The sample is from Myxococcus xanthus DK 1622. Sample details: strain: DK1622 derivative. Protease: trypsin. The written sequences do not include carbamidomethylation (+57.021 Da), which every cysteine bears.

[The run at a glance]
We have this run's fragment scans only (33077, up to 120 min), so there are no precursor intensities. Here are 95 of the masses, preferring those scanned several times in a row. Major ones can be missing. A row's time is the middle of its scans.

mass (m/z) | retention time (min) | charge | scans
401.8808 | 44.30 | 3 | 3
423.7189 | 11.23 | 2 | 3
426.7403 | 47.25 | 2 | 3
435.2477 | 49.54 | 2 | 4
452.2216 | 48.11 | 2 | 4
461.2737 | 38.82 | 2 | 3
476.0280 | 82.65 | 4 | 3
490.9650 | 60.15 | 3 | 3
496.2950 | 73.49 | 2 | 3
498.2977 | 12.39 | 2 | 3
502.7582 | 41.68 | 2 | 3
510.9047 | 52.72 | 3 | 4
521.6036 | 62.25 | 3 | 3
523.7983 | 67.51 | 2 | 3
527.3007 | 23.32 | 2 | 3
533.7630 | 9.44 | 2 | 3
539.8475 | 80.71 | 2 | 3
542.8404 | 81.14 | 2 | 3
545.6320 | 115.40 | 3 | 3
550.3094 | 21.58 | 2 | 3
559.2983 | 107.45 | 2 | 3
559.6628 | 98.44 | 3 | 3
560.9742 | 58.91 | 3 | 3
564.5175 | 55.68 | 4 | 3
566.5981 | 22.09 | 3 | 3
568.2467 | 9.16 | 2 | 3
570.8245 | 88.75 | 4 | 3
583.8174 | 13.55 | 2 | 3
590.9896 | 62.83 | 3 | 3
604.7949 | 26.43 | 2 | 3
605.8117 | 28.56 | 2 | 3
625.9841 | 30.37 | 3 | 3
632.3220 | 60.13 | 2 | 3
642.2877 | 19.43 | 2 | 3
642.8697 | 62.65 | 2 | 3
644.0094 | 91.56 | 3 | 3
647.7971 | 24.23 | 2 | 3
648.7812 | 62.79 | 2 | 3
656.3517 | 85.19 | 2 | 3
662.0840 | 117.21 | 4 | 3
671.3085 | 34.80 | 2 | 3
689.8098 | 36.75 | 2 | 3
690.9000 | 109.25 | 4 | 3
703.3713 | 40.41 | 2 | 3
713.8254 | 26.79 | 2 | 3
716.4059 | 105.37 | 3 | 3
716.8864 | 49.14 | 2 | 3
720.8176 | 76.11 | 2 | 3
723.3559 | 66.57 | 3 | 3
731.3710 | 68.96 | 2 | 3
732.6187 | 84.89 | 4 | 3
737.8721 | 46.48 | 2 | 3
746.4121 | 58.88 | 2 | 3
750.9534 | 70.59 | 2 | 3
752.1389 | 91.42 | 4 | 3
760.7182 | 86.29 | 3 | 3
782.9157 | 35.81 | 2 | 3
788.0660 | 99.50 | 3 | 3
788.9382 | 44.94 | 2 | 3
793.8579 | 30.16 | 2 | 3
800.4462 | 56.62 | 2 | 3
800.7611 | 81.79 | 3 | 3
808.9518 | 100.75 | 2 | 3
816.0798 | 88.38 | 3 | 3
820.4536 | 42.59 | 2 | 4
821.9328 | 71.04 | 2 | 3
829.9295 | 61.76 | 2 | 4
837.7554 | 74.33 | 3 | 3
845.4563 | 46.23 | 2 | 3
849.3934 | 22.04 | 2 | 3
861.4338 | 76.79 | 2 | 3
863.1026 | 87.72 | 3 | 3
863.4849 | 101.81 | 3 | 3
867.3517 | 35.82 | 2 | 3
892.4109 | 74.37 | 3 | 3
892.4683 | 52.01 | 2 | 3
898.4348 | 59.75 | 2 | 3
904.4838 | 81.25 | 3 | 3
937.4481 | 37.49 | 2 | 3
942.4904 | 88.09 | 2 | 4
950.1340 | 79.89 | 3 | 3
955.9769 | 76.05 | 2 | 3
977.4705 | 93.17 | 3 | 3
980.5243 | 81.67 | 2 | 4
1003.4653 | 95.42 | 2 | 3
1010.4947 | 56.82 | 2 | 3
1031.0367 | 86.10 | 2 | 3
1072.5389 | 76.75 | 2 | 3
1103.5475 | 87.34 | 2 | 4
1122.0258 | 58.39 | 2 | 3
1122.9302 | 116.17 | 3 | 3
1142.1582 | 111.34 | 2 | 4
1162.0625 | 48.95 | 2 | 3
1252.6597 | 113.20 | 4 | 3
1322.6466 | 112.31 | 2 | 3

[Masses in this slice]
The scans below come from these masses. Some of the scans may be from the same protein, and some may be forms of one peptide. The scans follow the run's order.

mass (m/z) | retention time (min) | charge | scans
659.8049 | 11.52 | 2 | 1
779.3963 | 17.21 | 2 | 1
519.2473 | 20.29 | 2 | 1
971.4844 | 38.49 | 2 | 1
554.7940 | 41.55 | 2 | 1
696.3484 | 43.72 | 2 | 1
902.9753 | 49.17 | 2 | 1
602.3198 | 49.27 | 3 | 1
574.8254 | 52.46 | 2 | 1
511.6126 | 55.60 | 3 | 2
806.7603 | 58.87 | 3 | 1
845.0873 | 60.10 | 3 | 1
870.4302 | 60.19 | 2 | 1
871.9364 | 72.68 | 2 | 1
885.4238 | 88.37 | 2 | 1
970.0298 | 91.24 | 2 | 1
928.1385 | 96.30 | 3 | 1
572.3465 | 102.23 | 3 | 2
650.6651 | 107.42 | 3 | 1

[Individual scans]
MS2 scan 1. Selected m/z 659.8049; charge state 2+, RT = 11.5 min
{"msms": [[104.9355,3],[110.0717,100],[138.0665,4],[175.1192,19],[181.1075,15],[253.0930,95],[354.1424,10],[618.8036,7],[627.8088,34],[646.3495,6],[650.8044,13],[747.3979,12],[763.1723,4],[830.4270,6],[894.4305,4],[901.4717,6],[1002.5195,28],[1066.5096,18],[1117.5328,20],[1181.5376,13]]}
Best match: HDTAM[+15.9949]TGEATLR
Chance of being right: 0.99
Next best: none in contention
Fragment ions:
| m/z | ion |
|---|---|
| 175.12 | y1 |
| 646.35 | y6 |
| 747.40 | y7 |
| 894.43 | y8 |
| 1066.51 | y10 |
| 1181.54 | y11 |
| 253.09 | b2 |
| 354.14 | b3 |
| 901.47 | y9-CH4SO |
| 1002.52 | y10-CH4SO |
| 627.81 | precursor-CH4SO++ |
| 650.80 | precursor-H2O++ |
| 110.07 | imm. H |

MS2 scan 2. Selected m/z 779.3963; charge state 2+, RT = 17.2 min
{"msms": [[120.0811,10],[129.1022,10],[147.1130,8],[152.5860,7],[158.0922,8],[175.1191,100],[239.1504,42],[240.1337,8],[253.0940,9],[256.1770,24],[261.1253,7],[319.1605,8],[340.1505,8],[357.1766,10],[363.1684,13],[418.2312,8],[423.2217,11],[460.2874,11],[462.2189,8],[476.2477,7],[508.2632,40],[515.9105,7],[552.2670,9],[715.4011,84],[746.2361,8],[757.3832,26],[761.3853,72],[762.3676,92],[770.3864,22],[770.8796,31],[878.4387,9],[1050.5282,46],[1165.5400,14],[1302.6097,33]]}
Best match: VRHDTAMTGEATLR
Chance of being right: 0.90
Next best: none in contention
Fragment ions:
| m/z | ion |
|---|---|
| 175.12 | y1 |
| 460.29 | y4 |
| 878.44 | y8 |
| 1050.53 | y10 |
| 1302.61 | y12 |
| 256.18 | b2 |
| 508.26 | b4 |
| 158.09 | y1-NH3 |
| 239.15 | b2-NH3 |
| 770.39 | precursor-H2O++ |
| 770.88 | precursor-NH3++ |
| 253.09 | int HD |

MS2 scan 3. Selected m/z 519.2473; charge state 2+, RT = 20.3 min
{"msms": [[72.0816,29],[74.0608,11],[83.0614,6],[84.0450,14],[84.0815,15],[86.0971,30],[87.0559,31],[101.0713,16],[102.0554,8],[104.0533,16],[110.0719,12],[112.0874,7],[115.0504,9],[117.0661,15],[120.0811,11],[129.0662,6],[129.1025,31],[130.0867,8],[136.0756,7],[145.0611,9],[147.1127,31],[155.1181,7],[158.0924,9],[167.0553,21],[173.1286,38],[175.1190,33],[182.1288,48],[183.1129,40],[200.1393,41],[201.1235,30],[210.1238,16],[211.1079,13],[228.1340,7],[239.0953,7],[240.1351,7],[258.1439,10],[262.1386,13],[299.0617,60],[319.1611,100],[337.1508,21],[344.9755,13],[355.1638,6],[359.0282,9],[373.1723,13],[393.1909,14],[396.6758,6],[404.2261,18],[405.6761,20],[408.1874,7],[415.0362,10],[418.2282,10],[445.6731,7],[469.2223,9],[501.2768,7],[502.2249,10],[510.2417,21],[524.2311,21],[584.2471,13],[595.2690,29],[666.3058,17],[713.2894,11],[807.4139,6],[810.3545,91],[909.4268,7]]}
Best match: QVGSAAMMSR
Chance of being right: 0.99
Next best: none in contention
Fragment ions:
| m/z | ion |
|---|---|
| 175.12 | y1 |
| 393.19 | y3 |
| 524.23 | y4 |
| 595.27 | y5 |
| 666.31 | y6 |
| 810.35 | y8 |
| 909.43 | y9 |
| 228.13 | b2 |
| 158.09 | y1-NH3 |
| 396.68 | y8-H2O++ |
| 210.12 | b2-H2O |
| 211.11 | b2-NH3 |
| 355.16 | b4-NH3 |
| 101.07 | a1 |
| 200.14 | a2 |
| 510.24 | precursor-H2O++ |
| 72.08 | imm. V |
| 84.05 | imm. Q-NH3 |
| 104.05 | imm. M |
| 112.09 | imm. R-NH3 |

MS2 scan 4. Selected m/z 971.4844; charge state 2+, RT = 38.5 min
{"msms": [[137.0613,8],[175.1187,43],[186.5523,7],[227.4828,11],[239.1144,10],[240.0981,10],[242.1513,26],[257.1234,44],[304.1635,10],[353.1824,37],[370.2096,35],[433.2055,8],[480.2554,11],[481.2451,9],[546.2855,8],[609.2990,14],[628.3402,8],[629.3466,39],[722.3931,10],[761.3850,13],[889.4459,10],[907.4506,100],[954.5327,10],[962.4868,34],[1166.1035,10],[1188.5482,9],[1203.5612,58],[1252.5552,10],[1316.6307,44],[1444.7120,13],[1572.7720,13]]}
Best match: QQLQQLGEQQSQLEER
Chance of being right: 0.99
Next best: none in contention
Fragment ions:
| m/z | ion |
|---|---|
| 175.12 | y1 |
| 304.16 | y2 |
| 433.21 | y3 |
| 546.29 | y4 |
| 761.39 | y6 |
| 889.45 | y7 |
| 1203.56 | y10 |
| 1316.63 | y11 |
| 1444.71 | y12 |
| 1572.77 | y13 |
| 907.45 | y15++ |
| 257.12 | b2 |
| 370.21 | b3 |
| 239.11 | b2-H2O |
| 240.10 | b2-NH3 |
| 353.18 | b3-NH3 |
| 480.26 | b4-H2O |
| 481.25 | b4-NH3 |
| 609.30 | b5-NH3 |
| 722.39 | b6-NH3 |
| 962.49 | precursor-H2O++ |
| 242.15 | int QL |

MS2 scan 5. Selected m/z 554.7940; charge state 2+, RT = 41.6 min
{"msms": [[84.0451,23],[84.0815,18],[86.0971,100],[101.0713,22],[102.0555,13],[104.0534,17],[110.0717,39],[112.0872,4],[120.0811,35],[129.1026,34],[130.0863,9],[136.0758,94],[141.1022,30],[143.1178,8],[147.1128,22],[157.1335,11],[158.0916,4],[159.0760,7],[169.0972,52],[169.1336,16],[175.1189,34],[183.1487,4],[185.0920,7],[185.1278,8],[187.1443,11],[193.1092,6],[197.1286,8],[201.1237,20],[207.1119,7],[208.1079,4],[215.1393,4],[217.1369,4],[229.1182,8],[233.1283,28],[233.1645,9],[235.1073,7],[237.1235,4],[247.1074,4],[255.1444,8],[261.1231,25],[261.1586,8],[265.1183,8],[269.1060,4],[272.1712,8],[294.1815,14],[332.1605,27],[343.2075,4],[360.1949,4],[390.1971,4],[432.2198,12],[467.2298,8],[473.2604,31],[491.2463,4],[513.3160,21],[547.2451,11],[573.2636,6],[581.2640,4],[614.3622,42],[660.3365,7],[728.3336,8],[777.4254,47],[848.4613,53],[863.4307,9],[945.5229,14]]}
Best match: YPAYTGLAPR
Chance of being right: 0.99
Next best: none in contention
Fragment ions:
| m/z | ion |
|---|---|
| 175.12 | y1 |
| 272.17 | y2 |
| 343.21 | y3 |
| 513.32 | y5 |
| 614.36 | y6 |
| 777.43 | y7 |
| 848.46 | y8 |
| 945.52 | y9 |
| 473.26 | y9++ |
| 261.12 | b2 |
| 332.16 | b3 |
| 158.09 | y1-NH3 |
| 255.14 | y2-NH3 |
| 233.13 | a2 |
| 141.10 | int PA-CO |
| 157.13 | int LA-CO |
| 159.08 | int TG |
| 169.10 | int PA |
| 185.13 | int LA |
| 207.11 | int AY-CO |
| 235.11 | int AY |
| 237.12 | int YT-CO |
| 247.11 | int YT-H2O |
| 265.12 | int YT |
| 86.10 | imm. L/I |
| 112.09 | imm. R-NH3 |
| 136.08 | imm. Y |

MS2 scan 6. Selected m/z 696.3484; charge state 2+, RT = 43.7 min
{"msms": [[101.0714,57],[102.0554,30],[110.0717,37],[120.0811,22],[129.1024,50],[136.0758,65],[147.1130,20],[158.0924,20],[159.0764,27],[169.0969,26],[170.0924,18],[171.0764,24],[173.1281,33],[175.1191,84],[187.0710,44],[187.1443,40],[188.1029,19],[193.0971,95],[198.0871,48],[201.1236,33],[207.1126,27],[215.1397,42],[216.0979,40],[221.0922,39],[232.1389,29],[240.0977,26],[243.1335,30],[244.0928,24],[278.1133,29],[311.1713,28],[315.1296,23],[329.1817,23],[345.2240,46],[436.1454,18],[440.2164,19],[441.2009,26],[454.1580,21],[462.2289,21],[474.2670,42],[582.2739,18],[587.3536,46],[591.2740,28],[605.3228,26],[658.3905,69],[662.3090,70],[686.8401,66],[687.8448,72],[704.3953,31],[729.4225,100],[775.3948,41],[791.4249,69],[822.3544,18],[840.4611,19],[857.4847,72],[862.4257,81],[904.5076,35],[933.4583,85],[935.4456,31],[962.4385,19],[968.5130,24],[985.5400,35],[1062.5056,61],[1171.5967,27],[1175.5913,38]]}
Best match: GYGEQQAALEGLR
Chance of being right: 0.99
Next best: none in contention
Fragment ions:
| m/z | ion |
|---|---|
| 175.12 | y1 |
| 345.22 | y3 |
| 474.27 | y4 |
| 587.35 | y5 |
| 658.39 | y6 |
| 729.42 | y7 |
| 857.48 | y8 |
| 985.54 | y9 |
| 1171.60 | y11 |
| 221.09 | b2 |
| 278.11 | b3 |
| 158.09 | y1-NH3 |
| 840.46 | y8-NH3 |
| 968.51 | y9-NH3 |
| 193.10 | a2 |
| 315.13 | int GEQ |
| 101.07 | imm. Q |
| 102.06 | imm. E |
| 136.08 | imm. Y |

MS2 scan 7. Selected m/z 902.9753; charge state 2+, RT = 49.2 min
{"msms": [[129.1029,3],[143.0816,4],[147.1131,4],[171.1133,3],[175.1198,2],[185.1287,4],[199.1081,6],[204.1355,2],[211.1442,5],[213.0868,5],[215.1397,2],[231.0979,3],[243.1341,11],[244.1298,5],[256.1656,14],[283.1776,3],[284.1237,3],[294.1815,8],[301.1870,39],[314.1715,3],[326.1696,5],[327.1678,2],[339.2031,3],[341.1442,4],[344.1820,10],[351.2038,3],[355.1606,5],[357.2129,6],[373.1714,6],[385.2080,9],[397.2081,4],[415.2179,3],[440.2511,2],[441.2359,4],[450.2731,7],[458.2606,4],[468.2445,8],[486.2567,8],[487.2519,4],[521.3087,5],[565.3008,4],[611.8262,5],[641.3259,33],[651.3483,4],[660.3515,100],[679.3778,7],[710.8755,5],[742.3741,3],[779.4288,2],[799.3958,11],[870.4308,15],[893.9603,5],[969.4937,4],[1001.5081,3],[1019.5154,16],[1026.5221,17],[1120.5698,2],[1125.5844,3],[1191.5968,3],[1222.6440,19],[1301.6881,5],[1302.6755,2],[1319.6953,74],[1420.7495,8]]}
Best match: AALETPPVGVAGTPGGEPGK
Chance of being right: 0.99
Next best: none in contention
Fragment ions:
| m/z | ion |
|---|---|
| 147.11 | y1 |
| 204.14 | y2 |
| 301.19 | y3 |
| 487.25 | y5 |
| 641.33 | y7 |
| 742.37 | y8 |
| 799.40 | y9 |
| 870.43 | y10 |
| 969.49 | y11 |
| 1026.52 | y12 |
| 1125.58 | y13 |
| 1222.64 | y14 |
| 611.83 | y14++ |
| 1319.70 | y15 |
| 660.35 | y15++ |
| 1420.75 | y16 |
| 710.88 | y16++ |
| 143.08 | b2 |
| 256.17 | b3 |
| 385.21 | b4 |
| 486.26 | b5 |
| 779.43 | b8 |
| 129.10 | y1-H2O |
| 283.18 | y3-H2O |
| 1301.69 | y15-H2O |
| 1302.68 | y15-NH3 |
| 651.35 | y15-H2O++ |
| 468.24 | b5-H2O |
| 565.30 | b6-H2O |
| 357.21 | a4 |
| 458.26 | a5 |
| 171.11 | int VA |
| 185.13 | int AL |
| 199.11 | int TP |
| 213.09 | int ET-H2O |
| 215.14 | int LE-CO |
| 231.10 | int ET |
| 243.13 | int LE |
| 284.12 | int GEP |
| 294.18 | int PPV |
| 314.17 | int ALE |
| 326.17 | int LET-H2O |
| 327.17 | int AGTP |
| 341.14 | int PGGE |
| 344.18 | int LET |
| 351.20 | int PPVG |
| 415.22 | int ALET |
| 441.24 | int LETP |
| 450.27 | int PPVGV |
| 521.31 | int PPVGVA |

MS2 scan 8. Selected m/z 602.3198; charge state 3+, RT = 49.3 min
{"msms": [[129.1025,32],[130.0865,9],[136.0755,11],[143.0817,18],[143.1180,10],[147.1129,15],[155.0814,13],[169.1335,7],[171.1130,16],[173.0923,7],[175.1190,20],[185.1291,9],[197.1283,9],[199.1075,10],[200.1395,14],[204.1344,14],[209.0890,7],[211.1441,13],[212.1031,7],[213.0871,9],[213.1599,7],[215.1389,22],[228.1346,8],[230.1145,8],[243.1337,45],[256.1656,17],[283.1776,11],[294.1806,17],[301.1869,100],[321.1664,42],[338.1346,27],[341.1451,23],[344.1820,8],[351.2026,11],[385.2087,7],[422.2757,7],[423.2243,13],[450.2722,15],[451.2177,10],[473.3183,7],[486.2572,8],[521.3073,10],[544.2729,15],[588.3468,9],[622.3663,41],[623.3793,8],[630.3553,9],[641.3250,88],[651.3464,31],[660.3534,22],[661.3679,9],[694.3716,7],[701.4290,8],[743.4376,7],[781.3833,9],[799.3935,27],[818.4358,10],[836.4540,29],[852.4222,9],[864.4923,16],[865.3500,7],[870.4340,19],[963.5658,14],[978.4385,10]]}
Same neutral mass as scan 7, at another charge and at about the same time. Recurring here: scan 7's b5, y1, y2, y3, y7, y9, y10 and y15++.
Best match: AALETPPVGVAGTPGGEPGK
Chance of being right: 0.99
Next best: none in contention
Fragment ions:
| m/z | ion |
|---|---|
| 147.11 | y1 |
| 204.13 | y2 |
| 301.19 | y3 |
| 544.27 | y6 |
| 641.33 | y7 |
| 321.17 | y7++ |
| 799.39 | y9 |
| 870.43 | y10 |
| 660.35 | y15++ |
| 143.08 | b2 |
| 256.17 | b3 |
| 385.21 | b4 |
| 486.26 | b5 |
| 836.45 | b9 |
| 129.10 | y1-H2O |
| 130.09 | y1-NH3 |
| 283.18 | y3-H2O |
| 781.38 | y9-H2O |
| 852.42 | y10-H2O |
| 651.35 | y15-H2O++ |
| 818.44 | b9-H2O |
| 143.12 | int VA-CO |
| 155.08 | int PG |
| 169.13 | int PV-CO |
| 171.11 | int VA |
| 185.13 | int AL |
| 197.13 | int PV |
| 199.11 | int TP |
| 212.10 | int PGG |
| 215.14 | int LE-CO |
| 228.13 | int GVA |
| 230.11 | int AGT |
| 243.13 | int LE |
| 294.18 | int PPV |
| 341.15 | int PGGE |
| 344.18 | int LET |
| 351.20 | int PPVG |
| 450.27 | int PPVGV |
| 521.31 | int PPVGVA |

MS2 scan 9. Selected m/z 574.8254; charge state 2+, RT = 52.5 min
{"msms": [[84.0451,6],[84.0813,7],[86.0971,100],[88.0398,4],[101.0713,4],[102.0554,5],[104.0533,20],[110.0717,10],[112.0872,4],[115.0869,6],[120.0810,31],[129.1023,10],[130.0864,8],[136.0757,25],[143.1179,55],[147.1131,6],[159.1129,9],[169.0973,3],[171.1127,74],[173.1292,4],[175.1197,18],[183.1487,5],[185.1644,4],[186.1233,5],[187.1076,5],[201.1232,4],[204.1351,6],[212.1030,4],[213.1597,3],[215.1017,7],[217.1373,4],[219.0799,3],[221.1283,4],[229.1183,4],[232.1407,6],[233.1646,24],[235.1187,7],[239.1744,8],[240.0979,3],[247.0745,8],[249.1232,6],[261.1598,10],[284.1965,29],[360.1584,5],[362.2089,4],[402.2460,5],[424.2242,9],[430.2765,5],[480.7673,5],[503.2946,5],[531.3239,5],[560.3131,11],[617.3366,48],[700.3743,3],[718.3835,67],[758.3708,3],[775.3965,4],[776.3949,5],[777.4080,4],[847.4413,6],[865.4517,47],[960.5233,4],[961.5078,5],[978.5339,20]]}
Best match: AVLFTGGTGIGR
Chance of being right: 0.99
Next best: none in contention
Fragment ions:
| m/z | ion |
|---|---|
| 175.12 | y1 |
| 232.14 | y2 |
| 402.25 | y4 |
| 503.29 | y5 |
| 560.31 | y6 |
| 617.34 | y7 |
| 718.38 | y8 |
| 865.45 | y9 |
| 978.53 | y10 |
| 171.11 | b2 |
| 284.20 | b3 |
| 700.37 | y8-H2O |
| 847.44 | y9-H2O |
| 424.22 | y9-H2O++ |
| 960.52 | y10-H2O |
| 961.51 | y10-NH3 |
| 480.77 | y10-H2O++ |
| 143.12 | a2 |
| 185.16 | int VL-CO |
| 213.16 | int VL |
| 221.13 | int FT-CO |
| 233.16 | int LF-CO |
| 249.12 | int FT |
| 261.16 | int LF |
| 362.21 | int LFT |
| 86.10 | imm. L/I |
| 112.09 | imm. R-NH3 |
| 120.08 | imm. F |

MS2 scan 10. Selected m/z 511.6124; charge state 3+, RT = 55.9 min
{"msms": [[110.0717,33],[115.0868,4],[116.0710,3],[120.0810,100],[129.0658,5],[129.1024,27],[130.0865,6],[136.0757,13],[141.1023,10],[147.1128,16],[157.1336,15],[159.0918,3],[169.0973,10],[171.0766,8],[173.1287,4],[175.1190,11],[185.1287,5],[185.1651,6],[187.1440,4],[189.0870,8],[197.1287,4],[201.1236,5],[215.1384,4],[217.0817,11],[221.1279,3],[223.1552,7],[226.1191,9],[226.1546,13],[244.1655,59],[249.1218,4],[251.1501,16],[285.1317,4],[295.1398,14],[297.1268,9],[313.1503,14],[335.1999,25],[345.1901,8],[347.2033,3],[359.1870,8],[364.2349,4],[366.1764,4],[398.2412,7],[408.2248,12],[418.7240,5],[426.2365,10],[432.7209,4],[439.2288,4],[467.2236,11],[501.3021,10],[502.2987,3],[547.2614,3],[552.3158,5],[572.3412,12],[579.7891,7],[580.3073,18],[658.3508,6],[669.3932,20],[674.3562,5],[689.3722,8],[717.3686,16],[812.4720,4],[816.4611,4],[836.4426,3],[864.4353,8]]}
Best match: TDLHLHFPAGSIPK
Chance of being right: 0.99
Next best: none in contention
Fragment ions:
| m/z | ion |
|---|---|
| 147.11 | y1 |
| 244.17 | y2 |
| 501.30 | y5 |
| 572.34 | y6 |
| 669.39 | y7 |
| 335.20 | y7++ |
| 816.46 | y8 |
| 217.08 | b2 |
| 467.22 | b4 |
| 580.31 | b5 |
| 717.37 | b6 |
| 359.19 | b6++ |
| 864.44 | b7 |
| 432.72 | b7++ |
| 129.10 | y1-H2O |
| 130.09 | y1-NH3 |
| 226.15 | y2-H2O |
| 579.79 | b11-H2O++ |
| 189.09 | a2 |
| 439.23 | a4 |
| 552.32 | a5 |
| 689.37 | a6 |
| 836.44 | a7 |
| 129.07 | int AG |
| 141.10 | int PA-CO |
| 169.10 | int PA |
| 173.13 | int SI-CO |
| 201.12 | int SI |
| 223.16 | int LH-CO |
| 226.12 | int PAG |
| 251.15 | int LH |
| 285.13 | int HF |
| 313.15 | int PAGS |
| 364.23 | int LHL |
| 366.18 | int DLH |
| 426.24 | int PAGSI |
| 110.07 | imm. H |
| 120.08 | imm. F |

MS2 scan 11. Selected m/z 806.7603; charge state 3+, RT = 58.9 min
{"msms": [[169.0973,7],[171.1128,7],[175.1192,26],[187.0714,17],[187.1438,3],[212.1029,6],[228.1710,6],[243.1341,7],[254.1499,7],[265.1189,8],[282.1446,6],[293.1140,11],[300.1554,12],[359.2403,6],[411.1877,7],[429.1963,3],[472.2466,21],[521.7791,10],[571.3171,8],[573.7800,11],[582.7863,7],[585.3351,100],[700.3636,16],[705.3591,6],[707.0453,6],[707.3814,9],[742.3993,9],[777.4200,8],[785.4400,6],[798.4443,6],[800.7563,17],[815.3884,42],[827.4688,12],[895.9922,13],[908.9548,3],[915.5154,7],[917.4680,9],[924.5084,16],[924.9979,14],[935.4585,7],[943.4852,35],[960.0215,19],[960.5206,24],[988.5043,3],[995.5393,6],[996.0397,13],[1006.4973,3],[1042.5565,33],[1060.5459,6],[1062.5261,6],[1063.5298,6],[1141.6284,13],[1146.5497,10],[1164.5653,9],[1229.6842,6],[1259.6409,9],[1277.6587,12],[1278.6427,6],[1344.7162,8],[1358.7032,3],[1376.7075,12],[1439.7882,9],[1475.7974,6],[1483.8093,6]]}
Best match: EGLEAAGHGIAGTLVVKDDPEAIR
Chance of being right: 0.99
Next best: none in contention
Fragment ions:
| m/z | ion |
|---|---|
| 175.12 | y1 |
| 359.24 | y3 |
| 585.34 | y5 |
| 700.36 | y6 |
| 815.39 | y7 |
| 943.49 | y8 |
| 472.25 | y8++ |
| 1042.56 | y9 |
| 521.78 | y9++ |
| 1141.63 | y10 |
| 571.32 | y10++ |
| 1483.81 | y14 |
| 827.47 | y16++ |
| 895.99 | y17++ |
| 924.51 | y18++ |
| 960.02 | y19++ |
| 995.54 | y20++ |
| 707.05 | y21+++ |
| 187.07 | b2 |
| 300.16 | b3 |
| 429.20 | b4 |
| 935.46 | b10 |
| 1006.50 | b11 |
| 1164.57 | b13 |
| 582.79 | b13++ |
| 1277.66 | b14 |
| 1376.71 | b15 |
| 1475.80 | b16 |
| 917.47 | b19++ |
| 282.14 | b3-H2O |
| 411.19 | b4-H2O |
| 1146.55 | b13-H2O |
| 573.78 | b13-H2O++ |
| 1259.64 | b14-H2O |
| 1358.70 | b15-H2O |
| 908.95 | b19-NH3++ |
| 800.76 | precursor-H2O+++ |
| 171.11 | int GL |
| 228.17 | int VK |
| 243.13 | int LE |
| 707.38 | y21+++ M+1 |
| 960.52 | y19++ M+1 |
| 996.04 | y20++ M+1 |

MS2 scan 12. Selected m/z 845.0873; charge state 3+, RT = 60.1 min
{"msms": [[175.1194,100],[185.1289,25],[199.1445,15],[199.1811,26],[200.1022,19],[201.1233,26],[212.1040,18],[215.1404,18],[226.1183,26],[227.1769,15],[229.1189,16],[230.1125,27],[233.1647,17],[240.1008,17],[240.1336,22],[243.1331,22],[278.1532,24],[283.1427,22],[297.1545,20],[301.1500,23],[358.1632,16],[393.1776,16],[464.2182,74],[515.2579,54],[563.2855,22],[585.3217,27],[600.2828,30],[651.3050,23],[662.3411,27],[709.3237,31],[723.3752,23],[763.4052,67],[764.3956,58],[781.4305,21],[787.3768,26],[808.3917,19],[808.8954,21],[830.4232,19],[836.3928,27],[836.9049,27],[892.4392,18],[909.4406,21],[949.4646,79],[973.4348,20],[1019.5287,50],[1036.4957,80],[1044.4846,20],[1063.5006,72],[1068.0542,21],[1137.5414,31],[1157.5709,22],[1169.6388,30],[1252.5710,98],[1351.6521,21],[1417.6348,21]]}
Best match: QKDPQAITAGATVDTSGESLVADMK
Chance of being right: 0.99
Next best: none in contention
Fragment ions:
| m/z | ion |
|---|---|
| 278.15 | y2 |
| 393.18 | y3 |
| 464.22 | y4 |
| 563.29 | y5 |
| 763.41 | y7 |
| 892.44 | y8 |
| 949.46 | y9 |
| 1036.50 | y10 |
| 1137.54 | y11 |
| 1252.57 | y12 |
| 1351.65 | y13 |
| 781.43 | b7 |
| 240.13 | b2-NH3 |
| 226.12 | b4-H2O++ |
| 651.31 | b6-NH3 |
| 764.40 | b7-NH3 |
| 200.10 | int AGA |
| 212.10 | int TAG-H2O |
| 230.11 | int TAG |
| 297.15 | int PQA |
| 301.15 | int TAGA |

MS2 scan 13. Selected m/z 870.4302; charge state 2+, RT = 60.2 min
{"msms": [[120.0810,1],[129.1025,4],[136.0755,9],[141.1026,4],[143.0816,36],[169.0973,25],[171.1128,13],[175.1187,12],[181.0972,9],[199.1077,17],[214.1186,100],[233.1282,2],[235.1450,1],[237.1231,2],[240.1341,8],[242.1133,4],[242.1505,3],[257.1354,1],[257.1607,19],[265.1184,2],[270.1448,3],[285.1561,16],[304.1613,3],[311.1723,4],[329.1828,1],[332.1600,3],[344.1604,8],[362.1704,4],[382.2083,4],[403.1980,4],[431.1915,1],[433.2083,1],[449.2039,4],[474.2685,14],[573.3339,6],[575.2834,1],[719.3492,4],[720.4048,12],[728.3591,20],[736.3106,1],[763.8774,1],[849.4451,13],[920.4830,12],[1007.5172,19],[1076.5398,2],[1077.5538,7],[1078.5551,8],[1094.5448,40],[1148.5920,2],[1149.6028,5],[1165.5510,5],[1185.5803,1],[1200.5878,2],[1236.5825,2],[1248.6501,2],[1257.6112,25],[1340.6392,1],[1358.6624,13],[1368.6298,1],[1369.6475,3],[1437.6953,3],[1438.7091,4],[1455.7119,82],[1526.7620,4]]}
Best match: AAAAPTYSSAEFVGLER
Chance of being right: 0.99
Next best: none in contention
Fragment ions:
| m/z | ion |
|---|---|
| 175.12 | y1 |
| 304.16 | y2 |
| 474.27 | y4 |
| 573.33 | y5 |
| 720.40 | y6 |
| 849.45 | y7 |
| 920.48 | y8 |
| 1007.52 | y9 |
| 1094.54 | y10 |
| 1257.61 | y11 |
| 1358.66 | y12 |
| 1455.71 | y13 |
| 728.36 | y13++ |
| 1526.76 | y14 |
| 763.88 | y14++ |
| 143.08 | b2 |
| 214.12 | b3 |
| 285.16 | b4 |
| 382.21 | b5 |
| 1076.54 | y10-H2O |
| 1340.64 | y12-H2O |
| 1437.70 | y13-H2O |
| 719.35 | y13-H2O++ |
| 257.16 | a4 |
| 141.10 | int AP-CO |
| 169.10 | int AP |
| 171.11 | int GL |
| 181.10 | int PT-H2O |
| 199.11 | int PT |
| 237.12 | int TY-CO |
| 240.13 | int AAP |
| 265.12 | int TY |
| 270.14 | int APT |
| 311.17 | int AAAP |
| 344.16 | int PTY-H2O |
| 362.17 | int PTY |
| 433.21 | int APTY |
| 449.20 | int PTYS |
| 120.08 | imm. F |
| 136.08 | imm. Y |
| 1438.71 | y13-H2O M+1 |

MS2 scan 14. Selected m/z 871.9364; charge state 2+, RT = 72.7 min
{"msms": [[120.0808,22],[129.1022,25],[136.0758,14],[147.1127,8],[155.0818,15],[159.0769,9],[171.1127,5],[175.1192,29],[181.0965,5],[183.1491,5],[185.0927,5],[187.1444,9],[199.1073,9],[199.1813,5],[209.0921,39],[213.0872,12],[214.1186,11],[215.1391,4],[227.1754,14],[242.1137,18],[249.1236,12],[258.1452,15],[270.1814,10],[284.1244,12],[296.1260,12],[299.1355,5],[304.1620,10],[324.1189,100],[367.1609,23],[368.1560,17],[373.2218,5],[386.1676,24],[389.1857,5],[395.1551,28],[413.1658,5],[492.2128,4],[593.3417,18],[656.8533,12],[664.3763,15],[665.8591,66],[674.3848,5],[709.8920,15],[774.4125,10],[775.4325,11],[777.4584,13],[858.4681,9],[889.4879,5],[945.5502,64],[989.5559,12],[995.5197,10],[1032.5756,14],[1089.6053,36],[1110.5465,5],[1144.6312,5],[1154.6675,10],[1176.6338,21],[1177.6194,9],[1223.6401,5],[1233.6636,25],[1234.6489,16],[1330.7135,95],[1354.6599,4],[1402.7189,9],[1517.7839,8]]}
Best match: EPDAPGSGSPALASAFLR
Chance of being right: 0.99
Next best: none in contention
Fragment ions:
| m/z | ion |
|---|---|
| 175.12 | y1 |
| 593.34 | y5 |
| 664.38 | y6 |
| 777.46 | y7 |
| 945.55 | y9 |
| 1032.58 | y10 |
| 1089.61 | y11 |
| 1176.63 | y12 |
| 1233.66 | y13 |
| 1330.71 | y14 |
| 665.86 | y14++ |
| 413.17 | b4 |
| 656.85 | y14-H2O++ |
| 209.09 | b2-H2O |
| 324.12 | b3-H2O |
| 395.16 | b4-H2O |
| 492.21 | b5-H2O |
| 199.11 | a2 |
| 155.08 | int PG |
| 159.08 | int AS |
| 185.09 | int SP |
| 213.09 | int PD |
| 242.11 | int PGS |
| 284.12 | int PDA |
| 299.14 | int PGSG |
| 386.17 | int PGSGS |
| 120.08 | imm. F |

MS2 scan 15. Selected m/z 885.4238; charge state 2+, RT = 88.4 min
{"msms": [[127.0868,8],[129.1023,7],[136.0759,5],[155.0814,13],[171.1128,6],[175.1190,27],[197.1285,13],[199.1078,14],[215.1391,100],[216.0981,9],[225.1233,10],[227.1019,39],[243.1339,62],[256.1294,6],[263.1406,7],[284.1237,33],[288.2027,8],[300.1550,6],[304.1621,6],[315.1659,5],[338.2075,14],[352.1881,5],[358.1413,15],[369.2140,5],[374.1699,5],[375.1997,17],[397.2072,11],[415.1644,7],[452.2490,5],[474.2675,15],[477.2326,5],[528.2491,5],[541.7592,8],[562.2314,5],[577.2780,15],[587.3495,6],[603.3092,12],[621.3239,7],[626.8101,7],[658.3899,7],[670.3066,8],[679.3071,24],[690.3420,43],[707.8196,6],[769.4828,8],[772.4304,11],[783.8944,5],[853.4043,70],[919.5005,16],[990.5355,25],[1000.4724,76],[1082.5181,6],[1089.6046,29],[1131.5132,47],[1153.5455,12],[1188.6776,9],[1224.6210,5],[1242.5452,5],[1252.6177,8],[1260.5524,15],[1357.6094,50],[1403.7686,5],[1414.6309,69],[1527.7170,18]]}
Best match: EILGPEMFYSEVAER
Chance of being right: 0.99
Next best: none in contention
Fragment ions:
| m/z | ion |
|---|---|
| 175.12 | y1 |
| 304.16 | y2 |
| 375.20 | y3 |
| 474.27 | y4 |
| 603.31 | y5 |
| 690.34 | y6 |
| 853.40 | y7 |
| 1000.47 | y8 |
| 1131.51 | y9 |
| 1260.55 | y10 |
| 1357.61 | y11 |
| 679.31 | y11++ |
| 1414.63 | y12 |
| 707.82 | y12++ |
| 1527.72 | y13 |
| 243.13 | b2 |
| 1242.55 | y10-H2O |
| 670.31 | y11-H2O++ |
| 225.12 | b2-H2O |
| 338.21 | b3-H2O |
| 621.32 | b6-H2O |
| 215.14 | a2 |
| 127.09 | int GP-CO |
| 155.08 | int GP |
| 171.11 | int LG |
| 199.11 | int PE-CO |
| 227.10 | int PE |
| 284.12 | int GPE |
| 300.16 | int EVA |
| 358.14 | int PEM |
| 397.21 | int LGPE |
| 415.16 | int GPEM |
| 136.08 | imm. Y |

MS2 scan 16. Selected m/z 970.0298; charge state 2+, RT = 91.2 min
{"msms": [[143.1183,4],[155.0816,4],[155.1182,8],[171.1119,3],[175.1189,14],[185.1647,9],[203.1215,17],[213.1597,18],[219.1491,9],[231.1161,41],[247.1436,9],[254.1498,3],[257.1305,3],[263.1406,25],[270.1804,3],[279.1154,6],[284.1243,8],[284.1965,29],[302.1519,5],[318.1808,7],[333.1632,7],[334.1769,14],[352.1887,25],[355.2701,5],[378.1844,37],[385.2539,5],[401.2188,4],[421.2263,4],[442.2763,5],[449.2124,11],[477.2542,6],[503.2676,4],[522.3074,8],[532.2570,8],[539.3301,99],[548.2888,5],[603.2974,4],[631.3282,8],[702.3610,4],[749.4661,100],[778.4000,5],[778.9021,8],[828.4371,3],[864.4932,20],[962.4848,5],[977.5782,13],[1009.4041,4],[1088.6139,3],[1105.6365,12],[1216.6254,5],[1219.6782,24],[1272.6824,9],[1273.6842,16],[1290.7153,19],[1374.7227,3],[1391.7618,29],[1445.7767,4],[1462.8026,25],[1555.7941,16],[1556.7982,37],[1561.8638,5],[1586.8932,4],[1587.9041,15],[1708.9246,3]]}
Best match: VMFVATANQLDPIPGPLR
Chance of being right: 0.99
Next best: none in contention
Fragment ions:
| m/z | ion |
|---|---|
| 175.12 | y1 |
| 385.25 | y3 |
| 442.28 | y4 |
| 539.33 | y5 |
| 749.47 | y7 |
| 864.49 | y8 |
| 977.58 | y9 |
| 1105.64 | y10 |
| 1219.68 | y11 |
| 1290.72 | y12 |
| 1391.76 | y13 |
| 1462.80 | y14 |
| 1561.86 | y15 |
| 1708.92 | y16 |
| 231.12 | b2 |
| 378.18 | b3 |
| 477.25 | b4 |
| 548.29 | b5 |
| 962.48 | b9 |
| 522.31 | y5-NH3 |
| 1088.61 | y10-NH3 |
| 1273.68 | y12-NH3 |
| 1445.78 | y14-NH3 |
| 631.33 | b6-H2O |
| 702.36 | b7-H2O |
| 203.12 | a2 |
| 143.12 | int VA-CO |
| 155.08 | int PG |
| 171.11 | int VA |
| 219.15 | int FV-CO |
| 247.14 | int FV |
| 279.12 | int MF |
| 318.18 | int FVA |

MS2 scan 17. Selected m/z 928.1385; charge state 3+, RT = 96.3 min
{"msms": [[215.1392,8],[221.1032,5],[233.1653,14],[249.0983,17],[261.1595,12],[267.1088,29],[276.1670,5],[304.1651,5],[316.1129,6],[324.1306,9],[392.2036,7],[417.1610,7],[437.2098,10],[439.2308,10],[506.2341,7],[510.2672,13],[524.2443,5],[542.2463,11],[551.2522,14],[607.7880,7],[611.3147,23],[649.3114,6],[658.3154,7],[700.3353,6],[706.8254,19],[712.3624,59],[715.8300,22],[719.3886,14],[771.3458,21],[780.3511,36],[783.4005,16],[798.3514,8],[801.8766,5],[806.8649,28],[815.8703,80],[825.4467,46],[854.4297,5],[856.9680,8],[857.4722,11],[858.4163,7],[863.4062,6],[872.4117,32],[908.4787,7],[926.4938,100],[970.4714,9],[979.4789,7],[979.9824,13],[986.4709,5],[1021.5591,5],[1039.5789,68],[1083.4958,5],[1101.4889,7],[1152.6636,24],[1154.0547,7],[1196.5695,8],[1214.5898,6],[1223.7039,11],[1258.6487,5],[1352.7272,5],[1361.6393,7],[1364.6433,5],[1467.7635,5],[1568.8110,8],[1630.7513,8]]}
Best match: EHGLSPDHIDITDEALLTLTTAYTR
Chance of being right: 0.99
Next best: none in contention
Fragment ions:
| m/z | ion |
|---|---|
| 276.17 | y2 |
| 439.23 | y3 |
| 510.27 | y4 |
| 611.31 | y5 |
| 712.36 | y6 |
| 825.45 | y7 |
| 926.49 | y8 |
| 1039.58 | y9 |
| 1152.66 | y10 |
| 1223.70 | y11 |
| 1467.76 | y13 |
| 1568.81 | y14 |
| 1258.65 | y23++ |
| 267.11 | b2 |
| 324.13 | b3 |
| 437.21 | b4 |
| 524.24 | b5 |
| 986.47 | b9 |
| 1101.49 | b10 |
| 551.25 | b10++ |
| 1214.59 | b11 |
| 607.79 | b11++ |
| 658.32 | b12++ |
| 715.83 | b13++ |
| 780.35 | b14++ |
| 815.87 | b15++ |
| 872.41 | b16++ |
| 979.48 | b18++ |
| 908.48 | y8-H2O |
| 1021.56 | y9-H2O |
| 249.10 | b2-H2O |
| 506.23 | b5-H2O |
| 542.25 | b10-H2O++ |
| 1196.57 | b11-H2O |
| 649.31 | b12-H2O++ |
| 706.83 | b13-H2O++ |
| 771.35 | b14-H2O++ |
| 806.86 | b15-H2O++ |
| 863.41 | b16-H2O++ |
| 970.47 | b18-H2O++ |
| 215.14 | int IT |
| 316.11 | int DEA |
| 417.16 | int TDEA |
| 979.98 | b18++ M+1 |

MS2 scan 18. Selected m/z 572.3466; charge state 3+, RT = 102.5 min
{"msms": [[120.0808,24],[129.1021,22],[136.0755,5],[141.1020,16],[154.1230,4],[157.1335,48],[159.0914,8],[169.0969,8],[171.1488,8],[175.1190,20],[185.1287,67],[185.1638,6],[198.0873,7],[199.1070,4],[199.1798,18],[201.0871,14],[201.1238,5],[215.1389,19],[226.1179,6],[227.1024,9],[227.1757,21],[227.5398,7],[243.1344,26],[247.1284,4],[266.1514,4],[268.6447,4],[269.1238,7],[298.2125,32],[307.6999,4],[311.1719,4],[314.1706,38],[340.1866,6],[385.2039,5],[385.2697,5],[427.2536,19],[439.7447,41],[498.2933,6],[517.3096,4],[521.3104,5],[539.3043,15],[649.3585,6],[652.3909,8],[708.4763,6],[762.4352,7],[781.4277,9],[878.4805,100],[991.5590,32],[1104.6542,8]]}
Best match: LALEALILPELGHAVR
Chance of being right: 0.99
Next best: none in contention
Fragment ions:
| m/z | ion |
|---|---|
| 175.12 | y1 |
| 539.30 | y5 |
| 652.39 | y6 |
| 781.43 | y7 |
| 878.48 | y8 |
| 439.74 | y8++ |
| 991.56 | y9 |
| 1104.65 | y10 |
| 185.13 | b2 |
| 298.21 | b3 |
| 427.25 | b4 |
| 498.29 | b5 |
| 157.13 | a2 |
| 199.11 | int PE-CO |
| 199.18 | int LI-CO |
| 201.09 | int EA |
| 215.14 | int LE-CO |
| 227.10 | int PE |
| 227.18 | int LI |
| 243.13 | int LE |
| 314.17 | int ALE |
| 340.19 | int LPE |

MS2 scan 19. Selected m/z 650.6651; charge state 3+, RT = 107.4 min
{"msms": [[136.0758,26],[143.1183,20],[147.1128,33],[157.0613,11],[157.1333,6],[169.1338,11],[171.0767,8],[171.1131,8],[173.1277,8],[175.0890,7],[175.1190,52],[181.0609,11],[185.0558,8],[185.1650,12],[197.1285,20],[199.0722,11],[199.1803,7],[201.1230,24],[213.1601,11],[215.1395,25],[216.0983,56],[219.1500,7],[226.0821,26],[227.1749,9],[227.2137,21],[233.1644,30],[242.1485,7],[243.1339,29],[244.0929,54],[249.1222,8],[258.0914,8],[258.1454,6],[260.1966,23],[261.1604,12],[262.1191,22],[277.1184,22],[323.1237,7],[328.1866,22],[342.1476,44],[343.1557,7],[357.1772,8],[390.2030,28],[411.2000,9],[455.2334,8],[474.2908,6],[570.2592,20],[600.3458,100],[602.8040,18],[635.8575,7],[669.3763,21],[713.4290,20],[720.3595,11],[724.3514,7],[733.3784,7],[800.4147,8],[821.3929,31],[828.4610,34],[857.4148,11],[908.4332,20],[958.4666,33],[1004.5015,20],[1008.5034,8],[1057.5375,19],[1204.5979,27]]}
Best match: NELEFIFVTHMDDVLK
Chance of being right: 0.90
Next best: none in contention
Fragment ions:
| m/z | ion |
|---|---|
| 147.11 | y1 |
| 260.20 | y2 |
| 474.29 | y4 |
| 720.36 | y6 |
| 857.41 | y7 |
| 958.47 | y8 |
| 1057.54 | y9 |
| 1204.60 | y10 |
| 602.80 | y10++ |
| 244.09 | b2 |
| 357.18 | b3 |
| 226.08 | b2-H2O |
| 216.10 | a2 |
| 328.19 | int DVL |
| 390.20 | int LEF |

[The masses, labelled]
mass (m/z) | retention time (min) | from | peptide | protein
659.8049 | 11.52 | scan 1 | HDTAM[+15.9949]TGEATLR | lon2
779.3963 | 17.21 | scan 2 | VRHDTAMTGEATLR | lon2
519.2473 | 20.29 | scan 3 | QVGSAAMMSR | moaB
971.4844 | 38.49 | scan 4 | QQLQQLGEQQSQLEER | Membrane protein (Q1CY09)
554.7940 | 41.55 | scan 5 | YPAYTGLAPR | Membrane protein (Q1CY09)
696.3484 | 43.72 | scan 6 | GYGEQQAALEGLR | Membrane protein (Q1CY09)
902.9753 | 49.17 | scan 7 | AALETPPVGVAGTPGGEPGK | lon2
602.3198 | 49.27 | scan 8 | AALETPPVGVAGTPGGEPGK | lon2
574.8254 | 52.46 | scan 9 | AVLFTGGTGIGR | moaB
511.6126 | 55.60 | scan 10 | TDLHLHFPAGSIPK | lon2
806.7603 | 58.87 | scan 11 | EGLEAAGHGIAGTLVVKDDPEAIR | moaB
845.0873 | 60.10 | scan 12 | QKDPQAITAGATVDTSGESLVADMK | Membrane protein (Q1CY09)
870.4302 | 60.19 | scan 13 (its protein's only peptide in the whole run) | AAAAPTYSSAEFVGLER | DnaJ domain protein (Q1CZM5) (rests on one peptide)
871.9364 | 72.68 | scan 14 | EPDAPGSGSPALASAFLR | Membrane protein (Q1CY09)
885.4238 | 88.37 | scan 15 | EILGPEMFYSEVAER | lon2
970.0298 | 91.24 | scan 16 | VMFVATANQLDPIPGPLR | lon2
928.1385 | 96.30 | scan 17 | EHGLSPDHIDITDEALLTLTTAYTR | lon2
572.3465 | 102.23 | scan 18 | LALEALILPELGHAVR | moaB
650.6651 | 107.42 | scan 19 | NELEFIFVTHMDDVLK | lon2

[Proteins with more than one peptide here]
- Scans 1, 2, 7, 8, 10, 15, 16, 17 and 19: 8 peptides of Lon protease 2 (lon2, P36774). These scans cover residues 489-506, 537-561, 600-614, 685-698, 720-733 and 776-811 of its 827 residues.
- Scans 3, 9, 11 and 18: 4 peptides of Molybdenum cofactor biosynthesis protein B (moaB, Q1D8P7). These scans cover residues 27-50, 63-74, 104-113 and 136-151 of its 155 residues.
- Scans 4, 5, 6, 12 and 14: 5 peptides of Membrane protein (MXAN_6594, Q1CY09). These scans cover residues 139-156, 234-243, 474-498, 891-906 and 954-966 of its 1047 residues.